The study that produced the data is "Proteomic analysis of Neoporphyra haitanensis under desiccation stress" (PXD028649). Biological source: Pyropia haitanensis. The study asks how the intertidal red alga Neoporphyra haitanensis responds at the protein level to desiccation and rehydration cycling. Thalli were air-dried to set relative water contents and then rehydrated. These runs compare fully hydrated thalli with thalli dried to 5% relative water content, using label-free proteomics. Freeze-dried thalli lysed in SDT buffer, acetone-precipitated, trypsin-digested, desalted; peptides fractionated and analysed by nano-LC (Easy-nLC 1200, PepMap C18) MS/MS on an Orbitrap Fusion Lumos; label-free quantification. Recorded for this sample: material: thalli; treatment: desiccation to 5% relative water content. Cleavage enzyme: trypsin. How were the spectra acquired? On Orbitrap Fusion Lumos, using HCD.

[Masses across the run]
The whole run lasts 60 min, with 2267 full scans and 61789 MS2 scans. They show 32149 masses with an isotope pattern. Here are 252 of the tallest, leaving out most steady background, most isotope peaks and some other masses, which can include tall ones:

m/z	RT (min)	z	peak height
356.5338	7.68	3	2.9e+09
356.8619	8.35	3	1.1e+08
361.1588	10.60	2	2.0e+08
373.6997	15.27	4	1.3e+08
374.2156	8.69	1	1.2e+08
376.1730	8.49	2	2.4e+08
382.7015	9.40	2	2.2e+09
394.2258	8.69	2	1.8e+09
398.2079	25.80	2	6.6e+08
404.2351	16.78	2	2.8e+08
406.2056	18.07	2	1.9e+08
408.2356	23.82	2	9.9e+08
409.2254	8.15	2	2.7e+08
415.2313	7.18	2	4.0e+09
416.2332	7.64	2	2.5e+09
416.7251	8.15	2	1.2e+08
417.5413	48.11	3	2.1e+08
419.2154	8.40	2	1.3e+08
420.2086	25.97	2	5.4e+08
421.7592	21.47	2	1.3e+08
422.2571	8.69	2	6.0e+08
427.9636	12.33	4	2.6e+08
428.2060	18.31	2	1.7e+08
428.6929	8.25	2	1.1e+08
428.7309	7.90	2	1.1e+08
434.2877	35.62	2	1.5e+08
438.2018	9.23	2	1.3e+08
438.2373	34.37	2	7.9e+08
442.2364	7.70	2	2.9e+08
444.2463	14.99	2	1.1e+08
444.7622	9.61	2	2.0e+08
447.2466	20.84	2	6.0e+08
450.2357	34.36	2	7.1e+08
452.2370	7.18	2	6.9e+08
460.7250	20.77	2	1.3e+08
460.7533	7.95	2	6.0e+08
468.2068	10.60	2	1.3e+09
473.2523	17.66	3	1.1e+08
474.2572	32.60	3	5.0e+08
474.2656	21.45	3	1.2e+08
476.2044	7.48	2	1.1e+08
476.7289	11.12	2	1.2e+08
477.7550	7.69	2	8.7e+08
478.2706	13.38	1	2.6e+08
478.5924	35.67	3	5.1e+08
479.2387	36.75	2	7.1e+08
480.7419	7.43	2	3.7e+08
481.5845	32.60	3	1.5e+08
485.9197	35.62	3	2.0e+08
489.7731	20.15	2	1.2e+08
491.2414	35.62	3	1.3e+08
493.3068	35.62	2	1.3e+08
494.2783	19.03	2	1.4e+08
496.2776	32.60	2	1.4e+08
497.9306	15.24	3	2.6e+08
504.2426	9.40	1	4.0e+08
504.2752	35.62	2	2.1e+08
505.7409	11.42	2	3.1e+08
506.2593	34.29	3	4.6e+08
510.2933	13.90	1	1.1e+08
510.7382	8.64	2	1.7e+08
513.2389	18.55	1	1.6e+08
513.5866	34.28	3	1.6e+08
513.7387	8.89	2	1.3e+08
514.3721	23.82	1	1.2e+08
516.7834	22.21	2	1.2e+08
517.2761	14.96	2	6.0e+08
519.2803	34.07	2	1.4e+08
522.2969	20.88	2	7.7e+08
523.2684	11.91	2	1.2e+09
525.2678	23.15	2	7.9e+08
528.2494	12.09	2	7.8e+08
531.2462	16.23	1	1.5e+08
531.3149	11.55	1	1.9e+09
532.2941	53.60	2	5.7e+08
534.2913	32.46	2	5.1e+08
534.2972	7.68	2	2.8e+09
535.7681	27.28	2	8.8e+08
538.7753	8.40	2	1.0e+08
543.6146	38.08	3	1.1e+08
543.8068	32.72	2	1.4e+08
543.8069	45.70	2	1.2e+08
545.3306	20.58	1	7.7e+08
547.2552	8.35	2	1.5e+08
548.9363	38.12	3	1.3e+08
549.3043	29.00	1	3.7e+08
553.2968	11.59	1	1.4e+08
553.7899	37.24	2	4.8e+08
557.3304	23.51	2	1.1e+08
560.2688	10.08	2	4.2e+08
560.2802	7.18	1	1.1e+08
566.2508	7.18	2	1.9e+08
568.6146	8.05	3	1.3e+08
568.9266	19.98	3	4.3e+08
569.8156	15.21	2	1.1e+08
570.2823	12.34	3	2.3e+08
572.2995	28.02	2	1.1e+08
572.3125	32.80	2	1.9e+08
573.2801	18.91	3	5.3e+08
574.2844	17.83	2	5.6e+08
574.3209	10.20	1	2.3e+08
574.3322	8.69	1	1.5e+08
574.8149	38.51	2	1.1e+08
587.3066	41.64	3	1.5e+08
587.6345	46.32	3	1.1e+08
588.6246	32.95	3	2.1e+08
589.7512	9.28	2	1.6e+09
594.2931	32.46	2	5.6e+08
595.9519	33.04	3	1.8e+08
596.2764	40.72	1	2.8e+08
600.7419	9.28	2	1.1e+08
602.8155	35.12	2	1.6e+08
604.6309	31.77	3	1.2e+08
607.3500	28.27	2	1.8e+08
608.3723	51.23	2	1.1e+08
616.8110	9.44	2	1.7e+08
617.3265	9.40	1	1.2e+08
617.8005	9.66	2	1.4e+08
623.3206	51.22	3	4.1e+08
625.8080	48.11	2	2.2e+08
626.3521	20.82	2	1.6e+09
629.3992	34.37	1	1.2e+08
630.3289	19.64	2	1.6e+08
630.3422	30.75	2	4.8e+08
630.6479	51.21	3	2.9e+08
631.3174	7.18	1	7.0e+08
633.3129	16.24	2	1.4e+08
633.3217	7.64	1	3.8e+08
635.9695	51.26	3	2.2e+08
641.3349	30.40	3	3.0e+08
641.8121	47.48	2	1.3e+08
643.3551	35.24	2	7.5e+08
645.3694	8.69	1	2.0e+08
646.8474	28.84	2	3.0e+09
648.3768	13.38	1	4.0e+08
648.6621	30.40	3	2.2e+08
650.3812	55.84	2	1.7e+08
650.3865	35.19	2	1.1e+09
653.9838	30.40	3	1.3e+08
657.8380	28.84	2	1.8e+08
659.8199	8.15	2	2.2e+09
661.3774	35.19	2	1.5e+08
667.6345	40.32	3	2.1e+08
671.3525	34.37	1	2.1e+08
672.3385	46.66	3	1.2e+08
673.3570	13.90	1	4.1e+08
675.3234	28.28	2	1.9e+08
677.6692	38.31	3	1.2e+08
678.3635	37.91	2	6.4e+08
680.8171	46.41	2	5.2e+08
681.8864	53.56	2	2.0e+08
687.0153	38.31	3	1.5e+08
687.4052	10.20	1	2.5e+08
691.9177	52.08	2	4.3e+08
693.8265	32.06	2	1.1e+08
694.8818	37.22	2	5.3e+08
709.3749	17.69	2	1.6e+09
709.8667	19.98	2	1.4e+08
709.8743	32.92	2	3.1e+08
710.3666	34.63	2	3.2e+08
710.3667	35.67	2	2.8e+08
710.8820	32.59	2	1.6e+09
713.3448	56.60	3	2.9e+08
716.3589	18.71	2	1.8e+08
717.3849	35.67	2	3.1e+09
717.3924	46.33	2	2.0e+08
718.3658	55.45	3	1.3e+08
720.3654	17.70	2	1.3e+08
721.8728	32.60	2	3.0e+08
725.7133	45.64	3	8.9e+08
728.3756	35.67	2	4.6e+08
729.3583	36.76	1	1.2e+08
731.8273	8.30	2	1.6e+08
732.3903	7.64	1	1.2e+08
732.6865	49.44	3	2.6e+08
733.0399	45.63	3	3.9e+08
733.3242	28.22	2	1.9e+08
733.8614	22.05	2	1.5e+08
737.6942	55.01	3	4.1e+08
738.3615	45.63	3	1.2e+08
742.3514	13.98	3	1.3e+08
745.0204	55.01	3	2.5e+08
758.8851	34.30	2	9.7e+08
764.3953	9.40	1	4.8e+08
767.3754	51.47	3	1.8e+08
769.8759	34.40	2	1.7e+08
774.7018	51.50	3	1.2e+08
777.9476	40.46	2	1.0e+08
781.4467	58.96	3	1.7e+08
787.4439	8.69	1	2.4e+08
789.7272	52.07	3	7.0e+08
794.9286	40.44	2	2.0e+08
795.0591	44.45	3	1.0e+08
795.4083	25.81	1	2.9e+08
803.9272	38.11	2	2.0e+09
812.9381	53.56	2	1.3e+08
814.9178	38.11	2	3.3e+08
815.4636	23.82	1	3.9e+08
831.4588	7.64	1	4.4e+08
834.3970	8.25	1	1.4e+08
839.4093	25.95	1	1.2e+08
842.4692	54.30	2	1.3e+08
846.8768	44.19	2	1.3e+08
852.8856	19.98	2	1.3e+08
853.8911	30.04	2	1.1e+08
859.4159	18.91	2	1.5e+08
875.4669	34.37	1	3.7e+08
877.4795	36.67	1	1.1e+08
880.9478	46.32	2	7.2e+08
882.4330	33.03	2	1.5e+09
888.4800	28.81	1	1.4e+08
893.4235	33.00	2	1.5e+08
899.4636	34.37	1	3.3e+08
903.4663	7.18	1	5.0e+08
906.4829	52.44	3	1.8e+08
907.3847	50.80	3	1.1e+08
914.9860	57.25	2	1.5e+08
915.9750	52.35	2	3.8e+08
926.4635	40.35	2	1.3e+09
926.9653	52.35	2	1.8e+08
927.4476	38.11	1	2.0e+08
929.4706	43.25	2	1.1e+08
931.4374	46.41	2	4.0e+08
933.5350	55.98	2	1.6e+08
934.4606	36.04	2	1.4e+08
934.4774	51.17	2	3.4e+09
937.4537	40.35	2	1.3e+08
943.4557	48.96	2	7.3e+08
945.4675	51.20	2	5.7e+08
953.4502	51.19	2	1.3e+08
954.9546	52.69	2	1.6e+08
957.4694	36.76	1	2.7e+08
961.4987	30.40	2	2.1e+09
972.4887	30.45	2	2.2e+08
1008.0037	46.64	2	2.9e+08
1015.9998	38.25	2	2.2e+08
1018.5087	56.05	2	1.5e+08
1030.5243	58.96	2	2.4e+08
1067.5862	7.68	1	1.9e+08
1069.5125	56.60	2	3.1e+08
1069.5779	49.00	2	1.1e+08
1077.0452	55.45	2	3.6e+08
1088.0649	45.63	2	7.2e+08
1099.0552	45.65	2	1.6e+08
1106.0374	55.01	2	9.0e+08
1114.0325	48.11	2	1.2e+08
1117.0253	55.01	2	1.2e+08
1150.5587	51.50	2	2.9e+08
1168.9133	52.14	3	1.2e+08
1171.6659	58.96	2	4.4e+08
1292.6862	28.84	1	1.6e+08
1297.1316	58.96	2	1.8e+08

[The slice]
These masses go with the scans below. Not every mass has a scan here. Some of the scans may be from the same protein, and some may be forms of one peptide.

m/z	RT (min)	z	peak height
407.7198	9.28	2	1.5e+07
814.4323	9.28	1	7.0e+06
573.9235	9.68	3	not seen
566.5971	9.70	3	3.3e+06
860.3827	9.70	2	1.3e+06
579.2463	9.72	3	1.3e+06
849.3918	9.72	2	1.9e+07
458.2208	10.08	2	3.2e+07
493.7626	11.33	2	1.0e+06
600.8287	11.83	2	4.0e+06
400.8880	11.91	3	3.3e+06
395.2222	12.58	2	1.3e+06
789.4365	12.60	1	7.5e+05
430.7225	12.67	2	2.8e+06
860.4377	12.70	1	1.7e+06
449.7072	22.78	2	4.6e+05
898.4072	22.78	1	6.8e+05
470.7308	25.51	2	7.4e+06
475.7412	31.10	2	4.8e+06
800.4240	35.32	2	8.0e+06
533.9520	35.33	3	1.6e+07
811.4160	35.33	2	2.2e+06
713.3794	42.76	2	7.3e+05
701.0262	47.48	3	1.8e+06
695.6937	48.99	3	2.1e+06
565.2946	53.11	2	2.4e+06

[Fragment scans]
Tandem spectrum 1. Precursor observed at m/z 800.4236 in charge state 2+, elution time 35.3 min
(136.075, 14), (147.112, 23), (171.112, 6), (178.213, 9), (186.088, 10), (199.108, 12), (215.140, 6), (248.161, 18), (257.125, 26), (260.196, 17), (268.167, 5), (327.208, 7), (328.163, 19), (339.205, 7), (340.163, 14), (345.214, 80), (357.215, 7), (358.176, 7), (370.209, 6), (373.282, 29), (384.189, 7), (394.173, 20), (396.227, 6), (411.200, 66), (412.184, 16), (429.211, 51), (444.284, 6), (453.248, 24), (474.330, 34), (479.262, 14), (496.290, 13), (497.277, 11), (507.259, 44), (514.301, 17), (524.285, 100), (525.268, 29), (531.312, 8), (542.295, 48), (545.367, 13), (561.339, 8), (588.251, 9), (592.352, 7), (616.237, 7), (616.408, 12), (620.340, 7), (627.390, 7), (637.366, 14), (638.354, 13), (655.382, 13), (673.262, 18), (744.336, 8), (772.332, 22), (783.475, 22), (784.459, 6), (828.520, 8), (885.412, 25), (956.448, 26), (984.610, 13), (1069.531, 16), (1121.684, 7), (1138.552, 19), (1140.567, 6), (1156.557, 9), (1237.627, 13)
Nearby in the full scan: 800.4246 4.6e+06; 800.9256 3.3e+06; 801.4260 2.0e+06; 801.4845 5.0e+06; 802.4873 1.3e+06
Labelled peaks: 136.075 = immonium Y, 147.112 = y1, 248.161 = y2, 345.214 = y3, 444.284 = y4, 531.312 = y5, 561.339 = y11 2+, 616.237 = b5, 673.262 = b6, 744.336 = a7, 772.332 = b7, 828.520 = y8, 885.412 = b8, 956.448 = b9, 984.610 = y10, 1069.531 = b10, 1138.552 = b11-H2O, 1156.557 = b11, 1237.627 = b12-H2O
Sequences that fit:
- ADYEHGVLAISVPTK (high)

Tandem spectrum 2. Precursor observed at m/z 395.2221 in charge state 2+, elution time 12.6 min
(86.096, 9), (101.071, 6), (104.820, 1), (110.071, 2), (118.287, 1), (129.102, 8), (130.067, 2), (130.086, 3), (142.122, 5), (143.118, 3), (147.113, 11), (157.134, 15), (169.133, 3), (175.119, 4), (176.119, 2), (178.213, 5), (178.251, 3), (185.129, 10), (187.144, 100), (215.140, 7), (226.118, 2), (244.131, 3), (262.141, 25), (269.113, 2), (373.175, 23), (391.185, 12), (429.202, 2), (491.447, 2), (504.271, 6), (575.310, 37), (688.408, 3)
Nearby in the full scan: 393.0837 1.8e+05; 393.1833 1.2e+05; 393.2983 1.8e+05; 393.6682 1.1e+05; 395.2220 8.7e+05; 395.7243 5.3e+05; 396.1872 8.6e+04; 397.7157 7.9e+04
Labelled peaks: 86.096 = immonium L/I, 129.102 = y1-H2O, 130.086 = y1-NH3, 147.113 = y1, 157.134 = IA-CO internal, 185.129 = IA internal, 187.144 = a2, 215.140 = b2, 244.131 = y2-H2O, 262.141 = y2, 373.175 = y3-H2O, 391.185 = y3, 429.202 = AIED internal, 504.271 = y4, 575.310 = y5
Sequences that fit:
- TIAIEDK (high)

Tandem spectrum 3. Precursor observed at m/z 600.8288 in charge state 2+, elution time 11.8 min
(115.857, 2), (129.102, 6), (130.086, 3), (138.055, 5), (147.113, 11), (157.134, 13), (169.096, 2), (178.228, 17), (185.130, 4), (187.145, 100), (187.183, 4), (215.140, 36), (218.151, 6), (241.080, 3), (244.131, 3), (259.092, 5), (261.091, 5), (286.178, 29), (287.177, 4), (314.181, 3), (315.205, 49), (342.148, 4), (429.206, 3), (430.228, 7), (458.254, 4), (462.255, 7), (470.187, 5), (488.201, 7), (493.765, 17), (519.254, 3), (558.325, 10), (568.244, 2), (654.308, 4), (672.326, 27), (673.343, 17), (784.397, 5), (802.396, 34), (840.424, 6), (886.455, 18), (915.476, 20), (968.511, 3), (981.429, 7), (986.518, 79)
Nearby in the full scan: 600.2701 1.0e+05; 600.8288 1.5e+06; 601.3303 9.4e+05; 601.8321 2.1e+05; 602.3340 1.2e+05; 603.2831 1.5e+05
Against scan 2, the neutral mass is about 411.21 Da heavier. Shared peaks include scan 2's b2 and y1. Moved by the same mass: that scan's y2 to 673.343 (y6 here), y3 to 802.396 (y7 here), y4 to 915.476 (y8 here), y5 to 986.518 (y9 here).
Labelled peaks: 129.102 = y1-H2O, 130.086 = y1-NH3, 147.113 = y1, 157.134 = IA-CO internal, 169.096 = PA internal, 185.130 = IA internal, 187.145 = a2, 215.140 = b2, 218.151 = y2, 244.131 = DK internal, 286.178 = b3, 315.205 = y3, 430.228 = y4, 488.201 = EDKD internal, 493.765 = y9 2+, 519.254 = b10-NH3 2+, 558.325 = y5, 673.343 = y6, 784.397 = y7-H2O, 802.396 = y7, 886.455 = b8, 915.476 = y8, 968.511 = y9-H2O, 986.518 = y9
Sequences that fit:
- TIAIEDKDPAK (high)

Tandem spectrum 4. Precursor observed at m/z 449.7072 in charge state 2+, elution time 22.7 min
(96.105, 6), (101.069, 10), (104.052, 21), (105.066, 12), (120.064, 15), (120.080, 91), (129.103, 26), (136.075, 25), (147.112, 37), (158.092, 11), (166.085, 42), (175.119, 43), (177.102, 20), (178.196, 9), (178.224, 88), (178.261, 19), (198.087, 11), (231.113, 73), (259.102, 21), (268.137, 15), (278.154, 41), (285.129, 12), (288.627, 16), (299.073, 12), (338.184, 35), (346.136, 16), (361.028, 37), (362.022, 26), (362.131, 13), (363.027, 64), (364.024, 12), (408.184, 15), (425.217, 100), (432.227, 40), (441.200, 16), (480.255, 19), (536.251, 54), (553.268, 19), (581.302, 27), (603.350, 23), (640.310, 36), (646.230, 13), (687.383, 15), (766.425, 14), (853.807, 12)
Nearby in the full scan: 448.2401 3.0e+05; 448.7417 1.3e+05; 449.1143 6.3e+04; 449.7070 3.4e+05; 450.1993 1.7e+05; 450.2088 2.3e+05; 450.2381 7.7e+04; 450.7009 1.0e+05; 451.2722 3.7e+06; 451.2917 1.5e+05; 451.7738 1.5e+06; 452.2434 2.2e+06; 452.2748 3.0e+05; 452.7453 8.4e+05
Labelled peaks: 120.080 = immonium F, 136.075 = immonium Y, 158.092 = y1-NH3, 175.119 = y1, 231.113 = a2, 268.137 = y4-H2O 2+, 338.184 = y2, 346.136 = b3, 408.184 = y3-NH3, 425.217 = y3, 441.200 = precursor-NH3 2+, 536.251 = y4-NH3, 553.268 = y4, 640.310 = y5
Sequences that fit:
- [Gln->pyro-Glu]-QFSQSYR (high)

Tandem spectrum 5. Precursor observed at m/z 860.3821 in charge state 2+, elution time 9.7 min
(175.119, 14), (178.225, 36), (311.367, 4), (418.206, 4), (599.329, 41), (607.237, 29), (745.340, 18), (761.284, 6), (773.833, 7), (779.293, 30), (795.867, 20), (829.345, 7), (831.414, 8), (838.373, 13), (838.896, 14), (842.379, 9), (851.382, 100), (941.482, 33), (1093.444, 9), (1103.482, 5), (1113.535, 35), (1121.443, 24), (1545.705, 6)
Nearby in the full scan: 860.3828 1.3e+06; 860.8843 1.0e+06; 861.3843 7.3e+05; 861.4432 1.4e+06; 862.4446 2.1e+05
Labelled peaks: nothing assigned
Sequences that fit: unassigned

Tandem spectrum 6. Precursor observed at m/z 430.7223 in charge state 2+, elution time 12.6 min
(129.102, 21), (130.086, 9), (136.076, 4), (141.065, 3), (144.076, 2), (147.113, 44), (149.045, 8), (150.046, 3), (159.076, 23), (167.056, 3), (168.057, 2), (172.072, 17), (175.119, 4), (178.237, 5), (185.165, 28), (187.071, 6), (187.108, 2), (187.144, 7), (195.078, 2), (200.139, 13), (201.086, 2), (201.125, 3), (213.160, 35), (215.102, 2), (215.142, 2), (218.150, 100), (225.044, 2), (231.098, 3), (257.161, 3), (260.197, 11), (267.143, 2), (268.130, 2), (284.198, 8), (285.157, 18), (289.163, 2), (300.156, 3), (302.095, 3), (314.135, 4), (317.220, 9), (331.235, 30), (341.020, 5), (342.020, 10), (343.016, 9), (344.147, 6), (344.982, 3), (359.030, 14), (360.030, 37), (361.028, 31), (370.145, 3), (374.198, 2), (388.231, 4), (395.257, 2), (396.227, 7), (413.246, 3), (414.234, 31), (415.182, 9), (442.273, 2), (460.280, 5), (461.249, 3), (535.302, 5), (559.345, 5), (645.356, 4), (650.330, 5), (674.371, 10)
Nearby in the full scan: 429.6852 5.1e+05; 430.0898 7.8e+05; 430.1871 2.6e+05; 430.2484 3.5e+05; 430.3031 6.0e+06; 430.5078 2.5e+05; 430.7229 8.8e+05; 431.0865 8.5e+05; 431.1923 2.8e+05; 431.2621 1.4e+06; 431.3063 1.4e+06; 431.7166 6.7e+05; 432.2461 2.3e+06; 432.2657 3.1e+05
Labelled peaks: 129.102 = y1-H2O, 130.086 = y1-NH3, 147.113 = y1, 159.076 = a2, 187.071 = b2, 260.197 = y2, 300.156 = VEA internal, 302.095 = b3, 331.235 = y3, 344.147 = N[Deamidated]VE internal, 415.182 = AN[Deamidated]VE internal, 460.280 = y4, 559.345 = y5, 674.371 = y6
Sequences that fit:
- DAN[Deamidated]VEAIK (high)

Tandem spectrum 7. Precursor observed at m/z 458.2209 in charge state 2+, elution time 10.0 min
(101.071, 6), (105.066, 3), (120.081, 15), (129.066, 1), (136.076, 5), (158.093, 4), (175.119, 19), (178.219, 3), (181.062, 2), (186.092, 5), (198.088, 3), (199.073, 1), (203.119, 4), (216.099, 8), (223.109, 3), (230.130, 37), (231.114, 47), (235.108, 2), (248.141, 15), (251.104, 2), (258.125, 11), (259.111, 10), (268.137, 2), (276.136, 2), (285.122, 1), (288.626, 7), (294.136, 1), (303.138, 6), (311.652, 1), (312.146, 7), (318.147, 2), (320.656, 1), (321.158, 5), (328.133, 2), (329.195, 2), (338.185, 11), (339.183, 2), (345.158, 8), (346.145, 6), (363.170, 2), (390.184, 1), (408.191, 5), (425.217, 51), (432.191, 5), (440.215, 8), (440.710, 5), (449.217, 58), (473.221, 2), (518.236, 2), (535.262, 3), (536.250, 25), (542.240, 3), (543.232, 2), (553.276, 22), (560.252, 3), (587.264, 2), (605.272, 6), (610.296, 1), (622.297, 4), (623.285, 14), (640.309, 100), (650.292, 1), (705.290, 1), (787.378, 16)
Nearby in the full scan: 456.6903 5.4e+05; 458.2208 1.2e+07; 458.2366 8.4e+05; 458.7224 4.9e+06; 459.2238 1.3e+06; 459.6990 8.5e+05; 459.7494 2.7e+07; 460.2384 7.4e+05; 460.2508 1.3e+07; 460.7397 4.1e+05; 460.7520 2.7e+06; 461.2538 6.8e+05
Compared with scan 4, the neutral mass is about 17.03 Da heavier. Shared peaks include that scan's y1, y2, y3, y4 and y5. Shifted by that mass: scan 4's b3 to 363.170.
Labelled peaks: 101.071 = a1, 120.081 = immonium F, 136.076 = immonium Y, 158.093 = y1-NH3, 175.119 = y1, 198.088 = SQ-H2O internal, 216.099 = SQ internal, 223.109 = SY-CO internal, 235.108 = FS internal, 248.141 = a2, 251.104 = SY internal, 258.125 = b2-H2O, 259.111 = b2-NH3, 268.137 = y4-H2O 2+, 276.136 = b2, 311.652 = y5-H2O 2+, 312.146 = y5-NH3 2+, 320.656 = y5 2+, 321.158 = y2-NH3, 338.185 = y2, 345.158 = b3-H2O, 346.145 = b3-NH3, 363.170 = b3, 408.191 = y3-NH3, 425.217 = y3, 449.217 = precursor-H2O 2+, 473.221 = b4-H2O, 535.262 = y4-H2O, 536.250 = y4-NH3, 553.276 = y4, 560.252 = b5-H2O, 622.297 = y5-H2O, 623.285 = y5-NH3, 640.309 = y5, 787.378 = y6
Sequences that fit:
- QFSQSYR (high)

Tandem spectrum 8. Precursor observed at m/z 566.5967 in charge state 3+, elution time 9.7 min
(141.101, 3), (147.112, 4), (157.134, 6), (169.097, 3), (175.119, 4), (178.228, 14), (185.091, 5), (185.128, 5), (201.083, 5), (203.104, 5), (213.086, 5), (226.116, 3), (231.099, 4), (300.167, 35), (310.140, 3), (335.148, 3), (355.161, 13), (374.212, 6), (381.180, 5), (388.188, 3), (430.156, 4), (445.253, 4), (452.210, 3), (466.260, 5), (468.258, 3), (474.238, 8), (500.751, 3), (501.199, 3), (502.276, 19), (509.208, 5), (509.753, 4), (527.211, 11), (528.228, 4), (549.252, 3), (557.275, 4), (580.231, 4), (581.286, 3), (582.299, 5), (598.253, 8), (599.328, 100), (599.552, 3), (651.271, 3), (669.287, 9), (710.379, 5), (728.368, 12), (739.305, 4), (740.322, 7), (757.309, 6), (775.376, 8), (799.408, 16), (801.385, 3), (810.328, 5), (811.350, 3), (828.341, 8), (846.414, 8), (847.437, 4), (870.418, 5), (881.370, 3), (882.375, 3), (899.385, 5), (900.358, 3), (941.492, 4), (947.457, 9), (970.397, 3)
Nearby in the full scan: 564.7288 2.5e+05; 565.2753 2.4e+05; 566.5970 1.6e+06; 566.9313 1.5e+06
Labelled peaks: 141.101 = PA-CO internal, 169.097 = PA internal, 175.119 = y1, 203.104 = a2, 213.086 = b2-H2O, 231.099 = b2, 300.167 = y6 2+, 310.140 = b3-H2O, 355.161 = PAAD internal, 374.212 = y3, 381.180 = b4-H2O, 445.253 = y4, 452.210 = b5-H2O, 502.276 = y5, 527.211 = PAADGD internal, 557.275 = y12 2+, 582.299 = y6-NH3, 599.328 = y6, 728.368 = y7, 757.309 = b8, 799.408 = y8, 810.328 = b9-H2O, 828.341 = b9, 881.370 = b10-H2O, 882.375 = b10-H2O isotope, 899.385 = b10, 941.492 = y10
Sequences that fit:
- ETPAADGDAAAEPGAAQR (high)

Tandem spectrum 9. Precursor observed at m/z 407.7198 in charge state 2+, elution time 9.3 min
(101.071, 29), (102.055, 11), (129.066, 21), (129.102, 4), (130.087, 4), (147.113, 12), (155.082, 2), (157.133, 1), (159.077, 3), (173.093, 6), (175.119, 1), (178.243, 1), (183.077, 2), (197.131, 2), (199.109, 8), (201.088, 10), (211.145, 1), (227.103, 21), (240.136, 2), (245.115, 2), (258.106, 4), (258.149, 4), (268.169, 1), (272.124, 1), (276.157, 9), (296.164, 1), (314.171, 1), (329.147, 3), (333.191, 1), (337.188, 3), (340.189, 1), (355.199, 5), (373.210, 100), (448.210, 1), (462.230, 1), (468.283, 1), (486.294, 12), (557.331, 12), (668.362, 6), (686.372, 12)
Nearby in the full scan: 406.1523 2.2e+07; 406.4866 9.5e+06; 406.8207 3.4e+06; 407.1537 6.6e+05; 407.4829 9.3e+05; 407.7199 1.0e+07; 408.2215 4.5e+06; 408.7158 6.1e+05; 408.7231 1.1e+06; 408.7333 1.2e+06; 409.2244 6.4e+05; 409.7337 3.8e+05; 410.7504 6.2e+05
Labelled peaks: 101.071 = a2, 102.055 = immonium E, 129.066 = b2, 129.102 = y1-H2O, 130.087 = y1-NH3, 147.113 = y1, 173.093 = AE-CO internal, 183.077 = AE-H2O internal, 199.109 = PE-CO internal, 201.088 = AE internal, 211.145 = LP internal, 227.103 = PE internal, 258.106 = b3, 258.149 = y2-H2O, 272.124 = AEA internal, 276.157 = y2, 296.164 = EAL-H2O internal, 314.171 = EAL internal, 329.147 = b4, 340.189 = LPE internal, 355.199 = y3-H2O, 373.210 = y3, 468.283 = y4-H2O, 486.294 = y4, 557.331 = y5, 668.362 = y6-H2O, 686.372 = y6
Sequences that fit:
- GAEALPEK (high)

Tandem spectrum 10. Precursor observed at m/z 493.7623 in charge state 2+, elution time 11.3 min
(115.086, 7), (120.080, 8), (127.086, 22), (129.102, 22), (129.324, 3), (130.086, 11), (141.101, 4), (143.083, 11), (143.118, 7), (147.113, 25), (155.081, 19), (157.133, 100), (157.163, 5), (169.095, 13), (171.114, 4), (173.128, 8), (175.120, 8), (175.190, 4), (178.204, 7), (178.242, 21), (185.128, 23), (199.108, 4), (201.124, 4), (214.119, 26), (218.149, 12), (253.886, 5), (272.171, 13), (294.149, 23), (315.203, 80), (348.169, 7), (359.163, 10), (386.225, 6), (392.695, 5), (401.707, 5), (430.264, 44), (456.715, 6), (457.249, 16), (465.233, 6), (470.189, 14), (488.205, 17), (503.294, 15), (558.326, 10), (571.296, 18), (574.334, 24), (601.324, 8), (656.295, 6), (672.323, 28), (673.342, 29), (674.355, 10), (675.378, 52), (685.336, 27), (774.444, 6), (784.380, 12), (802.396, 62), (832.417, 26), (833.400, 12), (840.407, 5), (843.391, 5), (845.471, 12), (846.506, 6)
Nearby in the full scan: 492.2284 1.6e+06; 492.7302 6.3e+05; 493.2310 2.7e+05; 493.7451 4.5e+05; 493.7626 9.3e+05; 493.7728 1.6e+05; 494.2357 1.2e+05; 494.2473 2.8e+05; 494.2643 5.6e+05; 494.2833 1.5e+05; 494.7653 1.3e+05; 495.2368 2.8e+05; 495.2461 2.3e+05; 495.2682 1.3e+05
Against scan 3, the neutral mass is about 214.13 Da lighter. The peaks in common include that scan's y1, y2, y3, y5, y6 and y7. Shifted by that mass: scan 3's b8 to 672.323 (b6 here).
Labelled peaks: 129.102 = y1-H2O, 130.086 = y1-NH3, 147.113 = y1, 157.133 = a2, 185.128 = b2, 201.124 = y2-NH3, 218.149 = y2, 315.203 = y3, 392.695 = y7-H2O 2+, 401.707 = y7 2+, 558.326 = y5, 672.323 = b6, 673.342 = y6, 784.380 = y7-H2O, 802.396 = y7, 840.407 = b8
Sequences that fit:
- AIEDKDPAK (high)

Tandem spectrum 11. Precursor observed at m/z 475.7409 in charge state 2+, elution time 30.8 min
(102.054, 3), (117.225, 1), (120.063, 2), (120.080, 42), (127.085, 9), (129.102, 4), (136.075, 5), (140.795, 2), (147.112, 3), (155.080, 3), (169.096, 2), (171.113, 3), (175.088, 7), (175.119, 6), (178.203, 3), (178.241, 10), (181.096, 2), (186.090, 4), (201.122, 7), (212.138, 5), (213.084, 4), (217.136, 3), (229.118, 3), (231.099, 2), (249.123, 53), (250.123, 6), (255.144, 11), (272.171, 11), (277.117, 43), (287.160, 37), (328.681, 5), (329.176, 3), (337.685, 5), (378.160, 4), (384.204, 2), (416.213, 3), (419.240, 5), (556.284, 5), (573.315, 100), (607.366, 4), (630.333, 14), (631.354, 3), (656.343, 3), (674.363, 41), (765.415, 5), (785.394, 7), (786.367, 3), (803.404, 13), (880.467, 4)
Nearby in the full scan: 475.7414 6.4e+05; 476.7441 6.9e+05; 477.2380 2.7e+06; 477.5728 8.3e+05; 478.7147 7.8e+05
Labelled peaks: 102.054 = immonium E, 120.080 = immonium F, 127.085 = PG-CO internal, 155.080 = PG internal, 175.119 = y1, 231.099 = ET internal, 249.123 = a2, 255.144 = y2-NH3, 272.171 = y2, 277.117 = b2, 287.160 = y5 2+, 328.681 = y6-H2O 2+, 329.176 = y6-NH3 2+, 337.685 = y6 2+, 378.160 = b3, 419.240 = y3, 556.284 = y5-NH3, 573.315 = y5, 656.343 = y6-H2O, 674.363 = y6, 785.394 = y7-H2O, 786.367 = y7-NH3, 803.404 = y7
Sequences that fit:
- FETPGFPR (high)

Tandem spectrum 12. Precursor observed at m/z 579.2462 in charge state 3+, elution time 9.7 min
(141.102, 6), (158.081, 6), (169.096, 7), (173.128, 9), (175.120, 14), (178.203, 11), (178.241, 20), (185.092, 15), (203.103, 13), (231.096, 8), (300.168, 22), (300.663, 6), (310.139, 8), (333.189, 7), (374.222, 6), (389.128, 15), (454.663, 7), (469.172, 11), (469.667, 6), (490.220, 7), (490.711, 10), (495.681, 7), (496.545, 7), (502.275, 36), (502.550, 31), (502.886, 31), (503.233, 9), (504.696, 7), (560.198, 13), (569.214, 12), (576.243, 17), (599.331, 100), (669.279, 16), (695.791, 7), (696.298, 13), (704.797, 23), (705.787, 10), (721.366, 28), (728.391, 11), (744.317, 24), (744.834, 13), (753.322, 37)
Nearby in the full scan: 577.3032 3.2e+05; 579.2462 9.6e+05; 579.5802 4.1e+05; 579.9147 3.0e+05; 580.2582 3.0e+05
Labelled peaks: 175.120 = y1, 203.103 = a2, 231.096 = b2, 300.168 = y6 2+, 310.139 = b3-H2O, 490.220 = y10 2+, 502.275 = y5, 502.550 = y16 3+, 502.886 = y16 3+ isotope, 576.243 = y12 2+, 599.331 = y6, 669.279 = y14 2+, 695.791 = y15-H2O 2+, 704.797 = y15 2+, 744.317 = y16-H2O 2+, 753.322 = y16 2+
Sequences that fit:
- ETPAADGDAAAEPGAAQR plus a calcium ion in place of two protons (+37.947 Da), site not determined (low)

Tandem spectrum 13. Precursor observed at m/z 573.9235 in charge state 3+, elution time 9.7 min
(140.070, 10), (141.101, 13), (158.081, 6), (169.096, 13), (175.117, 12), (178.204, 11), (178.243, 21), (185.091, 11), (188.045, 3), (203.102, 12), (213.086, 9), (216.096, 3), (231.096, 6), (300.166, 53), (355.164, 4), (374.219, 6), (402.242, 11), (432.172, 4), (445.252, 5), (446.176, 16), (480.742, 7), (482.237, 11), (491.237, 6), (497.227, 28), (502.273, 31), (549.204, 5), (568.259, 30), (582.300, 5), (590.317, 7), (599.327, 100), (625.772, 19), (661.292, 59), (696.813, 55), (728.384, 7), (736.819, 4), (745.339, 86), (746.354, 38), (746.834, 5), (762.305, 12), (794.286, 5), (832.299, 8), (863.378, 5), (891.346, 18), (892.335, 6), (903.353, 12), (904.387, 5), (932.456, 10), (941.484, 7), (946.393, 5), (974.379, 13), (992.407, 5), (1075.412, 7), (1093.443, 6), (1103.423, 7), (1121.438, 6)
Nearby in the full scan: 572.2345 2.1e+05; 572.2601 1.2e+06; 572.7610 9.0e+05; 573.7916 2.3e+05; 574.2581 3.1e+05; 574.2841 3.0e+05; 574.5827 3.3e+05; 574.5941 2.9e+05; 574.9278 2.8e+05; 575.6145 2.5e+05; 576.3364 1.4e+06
Against scan 8, the neutral mass is about 21.98 Da heavier. The peaks in common include scan 8's b2, y1, y3, y4, y5, y6, y6 2+ and y10. Shifted by that mass, divided by the ion's charge: that scan's y12 2+ to 568.259.
Labelled peaks: 141.101 = PA-CO internal, 169.096 = PA internal, 175.117 = y1, 203.102 = a2, 213.086 = b2-H2O, 231.096 = b2, 300.166 = y6 2+, 355.164 = PAAD internal, 374.219 = y3, 445.252 = y4, 497.227 = y16 3+, 502.273 = y5, 568.259 = y12 2+, 582.300 = y6-NH3, 599.327 = y6, 625.772 = y13 2+, 661.292 = y14 2+, 696.813 = y15 2+, 736.819 = y16-NH3 2+, 745.339 = y16 2+, 832.299 = b9-H2O, 903.353 = b10-H2O, 941.484 = y10, 974.379 = b11-H2O, 992.407 = b11, 1093.443 = a12, 1103.423 = b12-H2O, 1121.438 = b12
Sequences that fit:
- ETPAADGDAAAEPGAAQR with a sodium ion in place of a proton (+21.982 Da); the site is not settled (fairly high)

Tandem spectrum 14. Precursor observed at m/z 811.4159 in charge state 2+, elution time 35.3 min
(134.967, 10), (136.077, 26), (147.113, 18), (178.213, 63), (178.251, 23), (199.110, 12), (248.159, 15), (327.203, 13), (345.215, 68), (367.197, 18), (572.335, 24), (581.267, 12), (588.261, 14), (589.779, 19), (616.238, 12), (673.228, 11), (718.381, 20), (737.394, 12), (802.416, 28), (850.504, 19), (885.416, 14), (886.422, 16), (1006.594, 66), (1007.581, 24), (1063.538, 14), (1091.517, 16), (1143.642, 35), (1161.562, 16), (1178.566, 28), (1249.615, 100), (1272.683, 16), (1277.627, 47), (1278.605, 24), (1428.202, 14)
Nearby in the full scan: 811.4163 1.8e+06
Labelled peaks: nothing assigned
Sequences that fit: not identified

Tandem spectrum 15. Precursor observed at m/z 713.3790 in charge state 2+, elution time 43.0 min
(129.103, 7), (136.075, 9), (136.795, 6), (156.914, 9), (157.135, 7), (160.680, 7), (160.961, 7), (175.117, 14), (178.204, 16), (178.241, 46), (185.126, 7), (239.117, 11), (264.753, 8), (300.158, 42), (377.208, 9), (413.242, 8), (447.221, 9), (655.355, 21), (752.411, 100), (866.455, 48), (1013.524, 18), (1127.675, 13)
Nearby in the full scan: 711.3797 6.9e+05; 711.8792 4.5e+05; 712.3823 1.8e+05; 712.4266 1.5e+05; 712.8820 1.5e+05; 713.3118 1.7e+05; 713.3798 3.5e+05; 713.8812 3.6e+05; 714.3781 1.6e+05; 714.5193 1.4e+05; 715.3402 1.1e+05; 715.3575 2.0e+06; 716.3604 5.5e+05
Labelled peaks: 157.135 = a2, 175.117 = y1, 185.126 = b2, 300.158 = b3, 413.242 = b4, 655.355 = y6, 752.411 = y7, 866.455 = y8, 1013.524 = y9
Sequences that fit:
- ALDLFNPPSAPQR (high)

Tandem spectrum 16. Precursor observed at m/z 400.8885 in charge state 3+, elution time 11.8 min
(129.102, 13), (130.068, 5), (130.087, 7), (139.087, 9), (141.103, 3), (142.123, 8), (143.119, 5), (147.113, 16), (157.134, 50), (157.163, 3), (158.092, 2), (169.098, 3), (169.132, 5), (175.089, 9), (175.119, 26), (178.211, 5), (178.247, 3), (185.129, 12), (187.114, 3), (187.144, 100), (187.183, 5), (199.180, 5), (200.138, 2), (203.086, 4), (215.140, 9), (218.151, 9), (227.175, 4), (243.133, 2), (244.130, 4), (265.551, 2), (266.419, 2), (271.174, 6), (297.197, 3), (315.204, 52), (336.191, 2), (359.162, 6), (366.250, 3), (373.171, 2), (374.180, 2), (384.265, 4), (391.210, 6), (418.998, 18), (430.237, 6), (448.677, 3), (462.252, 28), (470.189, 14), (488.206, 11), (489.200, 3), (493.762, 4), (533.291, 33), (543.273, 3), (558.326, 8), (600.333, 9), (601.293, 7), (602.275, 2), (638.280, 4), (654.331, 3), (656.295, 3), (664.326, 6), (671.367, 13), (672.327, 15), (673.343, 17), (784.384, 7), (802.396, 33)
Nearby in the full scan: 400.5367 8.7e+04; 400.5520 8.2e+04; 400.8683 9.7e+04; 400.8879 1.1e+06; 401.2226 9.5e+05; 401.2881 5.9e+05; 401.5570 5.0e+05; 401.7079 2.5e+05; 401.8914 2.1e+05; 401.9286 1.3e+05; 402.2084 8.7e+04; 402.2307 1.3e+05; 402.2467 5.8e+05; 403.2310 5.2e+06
Same neutral mass as scan 3, in a different charge state and at about the same time. Recurring here: that scan's b2, y1, y2, y3, y4, y5, y7 and y9 2+.
Labelled peaks: 129.102 = y1-H2O, 130.087 = y1-NH3, 147.113 = y1, 187.144 = a2, 200.138 = y2-H2O, 215.140 = b2, 218.151 = y2, 315.204 = y3, 373.171 = EDK internal, 430.237 = y4, 493.762 = y9 2+, 558.326 = y5, 784.384 = y7-H2O, 802.396 = y7
Sequences that fit:
- TIAIEDKDPAK (high)

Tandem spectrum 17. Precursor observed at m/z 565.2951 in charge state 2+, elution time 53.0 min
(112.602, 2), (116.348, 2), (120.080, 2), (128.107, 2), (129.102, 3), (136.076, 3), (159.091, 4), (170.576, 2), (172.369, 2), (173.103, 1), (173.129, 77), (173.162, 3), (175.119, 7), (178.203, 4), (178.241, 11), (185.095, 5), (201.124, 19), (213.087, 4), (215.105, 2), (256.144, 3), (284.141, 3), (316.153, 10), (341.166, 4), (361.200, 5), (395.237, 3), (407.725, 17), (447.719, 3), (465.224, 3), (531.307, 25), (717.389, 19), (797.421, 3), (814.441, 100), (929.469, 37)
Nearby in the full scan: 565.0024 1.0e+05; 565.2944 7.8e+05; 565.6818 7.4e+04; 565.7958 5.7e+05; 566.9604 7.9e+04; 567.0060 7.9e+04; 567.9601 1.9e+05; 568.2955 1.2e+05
Labelled peaks: 159.091 = immonium W, 173.129 = a2, 175.119 = y1, 185.095 = DP-CO internal, 201.124 = b2, 213.087 = DP internal, 215.105 = VD internal, 256.144 = PW-CO internal, 284.141 = PW internal, 316.153 = b3, 361.200 = y2, 407.725 = y6 2+, 531.307 = y4, 717.389 = y5, 797.421 = y6-NH3, 814.441 = y6, 929.469 = y7
Sequences that fit:
- TVDPWGLWR (high)

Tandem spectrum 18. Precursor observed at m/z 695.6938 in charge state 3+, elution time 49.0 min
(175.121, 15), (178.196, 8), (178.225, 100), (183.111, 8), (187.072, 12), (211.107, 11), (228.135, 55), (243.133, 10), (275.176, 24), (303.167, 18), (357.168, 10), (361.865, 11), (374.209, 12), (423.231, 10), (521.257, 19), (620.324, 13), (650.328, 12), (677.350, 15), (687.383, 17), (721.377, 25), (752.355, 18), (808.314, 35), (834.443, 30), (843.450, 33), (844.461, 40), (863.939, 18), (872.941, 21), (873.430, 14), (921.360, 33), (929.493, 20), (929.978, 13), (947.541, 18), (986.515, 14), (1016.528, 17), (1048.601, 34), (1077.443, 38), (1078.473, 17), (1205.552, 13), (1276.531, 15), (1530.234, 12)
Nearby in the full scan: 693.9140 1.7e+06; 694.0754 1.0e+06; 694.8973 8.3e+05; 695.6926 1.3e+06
Labelled peaks: 175.121 = y1, 211.107 = b2-NH3, 228.135 = b2, 521.257 = y5, 620.324 = y6, 721.377 = y7, 834.443 = y8, 863.939 = y16-H2O 2+, 872.941 = y16 2+, 929.493 = y17 2+, 947.541 = y9, 986.515 = y18 2+, 1048.601 = y10
Sequences that fit:
- LNIELSDDHTLLTVSGAMR (high)

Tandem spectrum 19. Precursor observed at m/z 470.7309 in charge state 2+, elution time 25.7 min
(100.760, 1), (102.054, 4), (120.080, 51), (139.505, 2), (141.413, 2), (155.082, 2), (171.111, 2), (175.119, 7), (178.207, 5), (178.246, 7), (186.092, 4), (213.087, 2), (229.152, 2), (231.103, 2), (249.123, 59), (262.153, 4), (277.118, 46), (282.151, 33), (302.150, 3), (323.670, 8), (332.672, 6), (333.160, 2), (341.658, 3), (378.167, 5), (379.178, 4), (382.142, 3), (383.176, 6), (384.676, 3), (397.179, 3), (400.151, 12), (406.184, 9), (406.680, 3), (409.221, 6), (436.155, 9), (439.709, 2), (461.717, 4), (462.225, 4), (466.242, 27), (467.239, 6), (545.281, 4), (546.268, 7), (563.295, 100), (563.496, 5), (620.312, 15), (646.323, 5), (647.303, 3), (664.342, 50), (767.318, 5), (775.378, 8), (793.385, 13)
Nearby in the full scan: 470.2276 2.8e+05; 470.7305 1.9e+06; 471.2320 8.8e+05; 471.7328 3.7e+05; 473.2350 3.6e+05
Labelled peaks: 102.054 = immonium E, 120.080 = immonium F, 155.082 = PG internal, 175.119 = y1, 249.123 = a2, 262.153 = y2, 277.118 = b2, 282.151 = y5 2+, 302.150 = PGF internal, 323.670 = y6-H2O 2+, 332.672 = y6 2+, 378.167 = b3, 409.221 = y3, 466.242 = y4, 545.281 = y5-H2O, 546.268 = y5-NH3, 563.295 = y5, 664.342 = y6, 775.378 = y7-H2O, 793.385 = y7
Sequences that fit:
- FETPGFSR (high)

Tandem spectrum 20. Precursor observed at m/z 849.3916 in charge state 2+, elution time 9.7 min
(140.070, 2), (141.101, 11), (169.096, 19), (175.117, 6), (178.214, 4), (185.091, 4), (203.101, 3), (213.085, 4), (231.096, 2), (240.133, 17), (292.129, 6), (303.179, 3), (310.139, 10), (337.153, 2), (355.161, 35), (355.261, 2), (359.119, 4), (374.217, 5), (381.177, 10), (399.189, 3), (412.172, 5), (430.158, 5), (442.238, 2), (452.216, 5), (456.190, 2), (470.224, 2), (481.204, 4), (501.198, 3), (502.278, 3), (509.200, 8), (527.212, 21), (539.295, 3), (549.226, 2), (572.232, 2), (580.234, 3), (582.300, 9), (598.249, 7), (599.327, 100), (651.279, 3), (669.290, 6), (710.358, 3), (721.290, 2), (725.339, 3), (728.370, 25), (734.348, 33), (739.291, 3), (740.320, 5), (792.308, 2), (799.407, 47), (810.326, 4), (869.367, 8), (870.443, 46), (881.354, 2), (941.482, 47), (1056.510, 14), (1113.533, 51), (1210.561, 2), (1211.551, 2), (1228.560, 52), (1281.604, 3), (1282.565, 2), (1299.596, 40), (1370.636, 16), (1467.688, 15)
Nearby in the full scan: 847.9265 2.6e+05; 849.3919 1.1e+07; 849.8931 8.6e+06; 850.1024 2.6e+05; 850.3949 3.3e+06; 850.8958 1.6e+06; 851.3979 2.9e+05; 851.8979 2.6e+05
Same neutral mass as scan 8, in a different charge state and at about the same time. Recurring here: scan 8's b2, y1, y3, y5, y6, y7, y8 and y10.
Labelled peaks: 169.096 = PA internal, 175.117 = y1, 203.101 = a2, 213.085 = b2-H2O, 231.096 = b2, 240.133 = PAA internal, 303.179 = y2, 310.139 = b3-H2O, 355.161 = PAAD internal, 359.119 = ADGD internal, 374.217 = y3, 381.177 = b4-H2O, 399.189 = b4, 452.216 = b5-H2O, 470.224 = b5, 502.278 = y5, 527.212 = PAADGD internal, 582.300 = y6-NH3, 599.327 = y6, 710.358 = y7-H2O, 725.339 = y16-H2O 2+, 728.370 = y7, 734.348 = y16 2+, 739.291 = b8-H2O, 799.407 = y8, 810.326 = b9-H2O, 870.443 = y9, 941.482 = y10, 1056.510 = y11, 1113.533 = y12, 1228.560 = y13, 1282.565 = y14-NH3, 1299.596 = y14, 1370.636 = y15, 1467.688 = y16
Sequences that fit:
- ETPAADGDAAAEPGAAQR (high)

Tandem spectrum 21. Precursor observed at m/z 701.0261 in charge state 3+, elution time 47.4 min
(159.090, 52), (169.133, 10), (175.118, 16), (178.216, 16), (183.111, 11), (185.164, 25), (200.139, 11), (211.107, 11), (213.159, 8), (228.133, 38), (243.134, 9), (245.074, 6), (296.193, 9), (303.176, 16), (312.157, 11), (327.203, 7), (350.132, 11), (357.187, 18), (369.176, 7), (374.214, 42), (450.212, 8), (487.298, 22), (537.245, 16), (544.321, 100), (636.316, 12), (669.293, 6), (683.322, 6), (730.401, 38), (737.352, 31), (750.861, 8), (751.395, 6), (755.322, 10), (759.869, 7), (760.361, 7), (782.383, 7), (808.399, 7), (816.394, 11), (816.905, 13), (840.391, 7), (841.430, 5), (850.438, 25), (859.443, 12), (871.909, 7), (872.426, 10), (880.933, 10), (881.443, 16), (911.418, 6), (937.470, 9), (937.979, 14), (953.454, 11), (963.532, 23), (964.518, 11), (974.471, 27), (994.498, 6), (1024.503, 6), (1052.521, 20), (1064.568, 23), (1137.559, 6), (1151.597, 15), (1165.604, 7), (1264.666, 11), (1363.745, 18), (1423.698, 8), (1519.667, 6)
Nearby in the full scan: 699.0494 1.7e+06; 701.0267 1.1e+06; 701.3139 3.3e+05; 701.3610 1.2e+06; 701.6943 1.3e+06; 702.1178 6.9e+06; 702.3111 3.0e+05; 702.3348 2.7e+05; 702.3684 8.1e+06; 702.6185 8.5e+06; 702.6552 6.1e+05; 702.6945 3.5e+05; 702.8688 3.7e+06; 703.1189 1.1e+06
Against scan 18, this peptide measures about 16.00 Da heavier. Shared peaks include that scan's b2 and y1. Moved by the same mass, divided by the ion's charge: that scan's y5 to 537.245, y6 to 636.316, y8 to 850.438, y9 to 963.532, y16 2+ to 880.933.
Labelled peaks: 175.118 = y1, 200.139 = a2, 211.107 = b2-NH3, 228.133 = b2, 450.212 = y4, 537.245 = y5, 636.316 = y6, 737.352 = y7, 750.861 = y14-H2O 2+, 759.869 = y14 2+, 816.394 = y15 2+, 850.438 = y8, 871.909 = y16-H2O 2+, 872.426 = y16-NH3 2+, 880.933 = y16 2+, 881.443 = b17-H2O 2+, 937.470 = y17 2+, 937.979 = y17 2+ isotope, 963.532 = y9, 994.498 = y18 2+, 1064.568 = y10
Sequences that fit:
- LNIELSDDHTLLTVSGAM[Oxidation]R (high)

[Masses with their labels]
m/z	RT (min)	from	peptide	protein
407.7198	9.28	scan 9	GAEALPEK	HSP22
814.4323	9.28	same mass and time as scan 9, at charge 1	GAEALPEK	HSP22
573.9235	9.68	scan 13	ETPAADGDAAAEPGAAQR with a sodium ion in place of a proton (+21.982 Da) (unlocalised)	HSP22
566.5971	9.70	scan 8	ETPAADGDAAAEPGAAQR	HSP22
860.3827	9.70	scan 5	not assigned	-
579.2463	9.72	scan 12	ETPAADGDAAAEPGAAQR and a calcium ion in place of two protons (+37.947 Da), position not fixed by the fragments (only a guess)	HSP22, if the peptide is right
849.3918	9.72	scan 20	ETPAADGDAAAEPGAAQR	HSP22
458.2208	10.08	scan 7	QFSQSYR	HSP22
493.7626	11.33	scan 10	AIEDKDPAK	HSP22
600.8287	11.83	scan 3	TIAIEDKDPAK	HSP22
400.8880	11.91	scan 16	TIAIEDKDPAK	HSP22
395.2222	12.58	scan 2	TIAIEDK	HSP22
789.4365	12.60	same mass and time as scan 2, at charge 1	TIAIEDK	HSP22
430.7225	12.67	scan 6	DAN[Deamidated]VEAIK	HSP22
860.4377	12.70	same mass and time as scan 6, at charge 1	DAN[Deamidated]VEAIK	HSP22
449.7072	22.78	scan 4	[Gln->pyro-Glu]-QFSQSYR	HSP22
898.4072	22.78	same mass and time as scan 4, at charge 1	[Gln->pyro-Glu]-QFSQSYR	HSP22
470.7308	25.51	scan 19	FETPGFSR	HSP22
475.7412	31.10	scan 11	FETPGFPR	a variant or close relative of HSP22
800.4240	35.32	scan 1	ADYEHGVLAISVPTK	HSP22
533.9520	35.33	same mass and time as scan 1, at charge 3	ADYEHGVLAISVPTK	HSP22
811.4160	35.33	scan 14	not assigned	-
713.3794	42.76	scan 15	ALDLFNPPSAPQR	HSP22
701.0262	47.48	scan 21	LNIELSDDHTLLTVSGAM[Oxidation]R	HSP22
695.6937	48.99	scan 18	LNIELSDDHTLLTVSGAMR	HSP22
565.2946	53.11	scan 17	TVDPWGLWR	HSP22

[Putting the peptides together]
- Scans 1, 2, 3, 4, 6, 7, 8, 9, 10, 11, 13, 15, 16, 17, 18, 19, 20 and 21: 13 peptides of Heat shock protein 22 (HSP22, A0A096ZSN4, Pyropia haitanensis) or of its close relatives. Scan 12 may belong here too.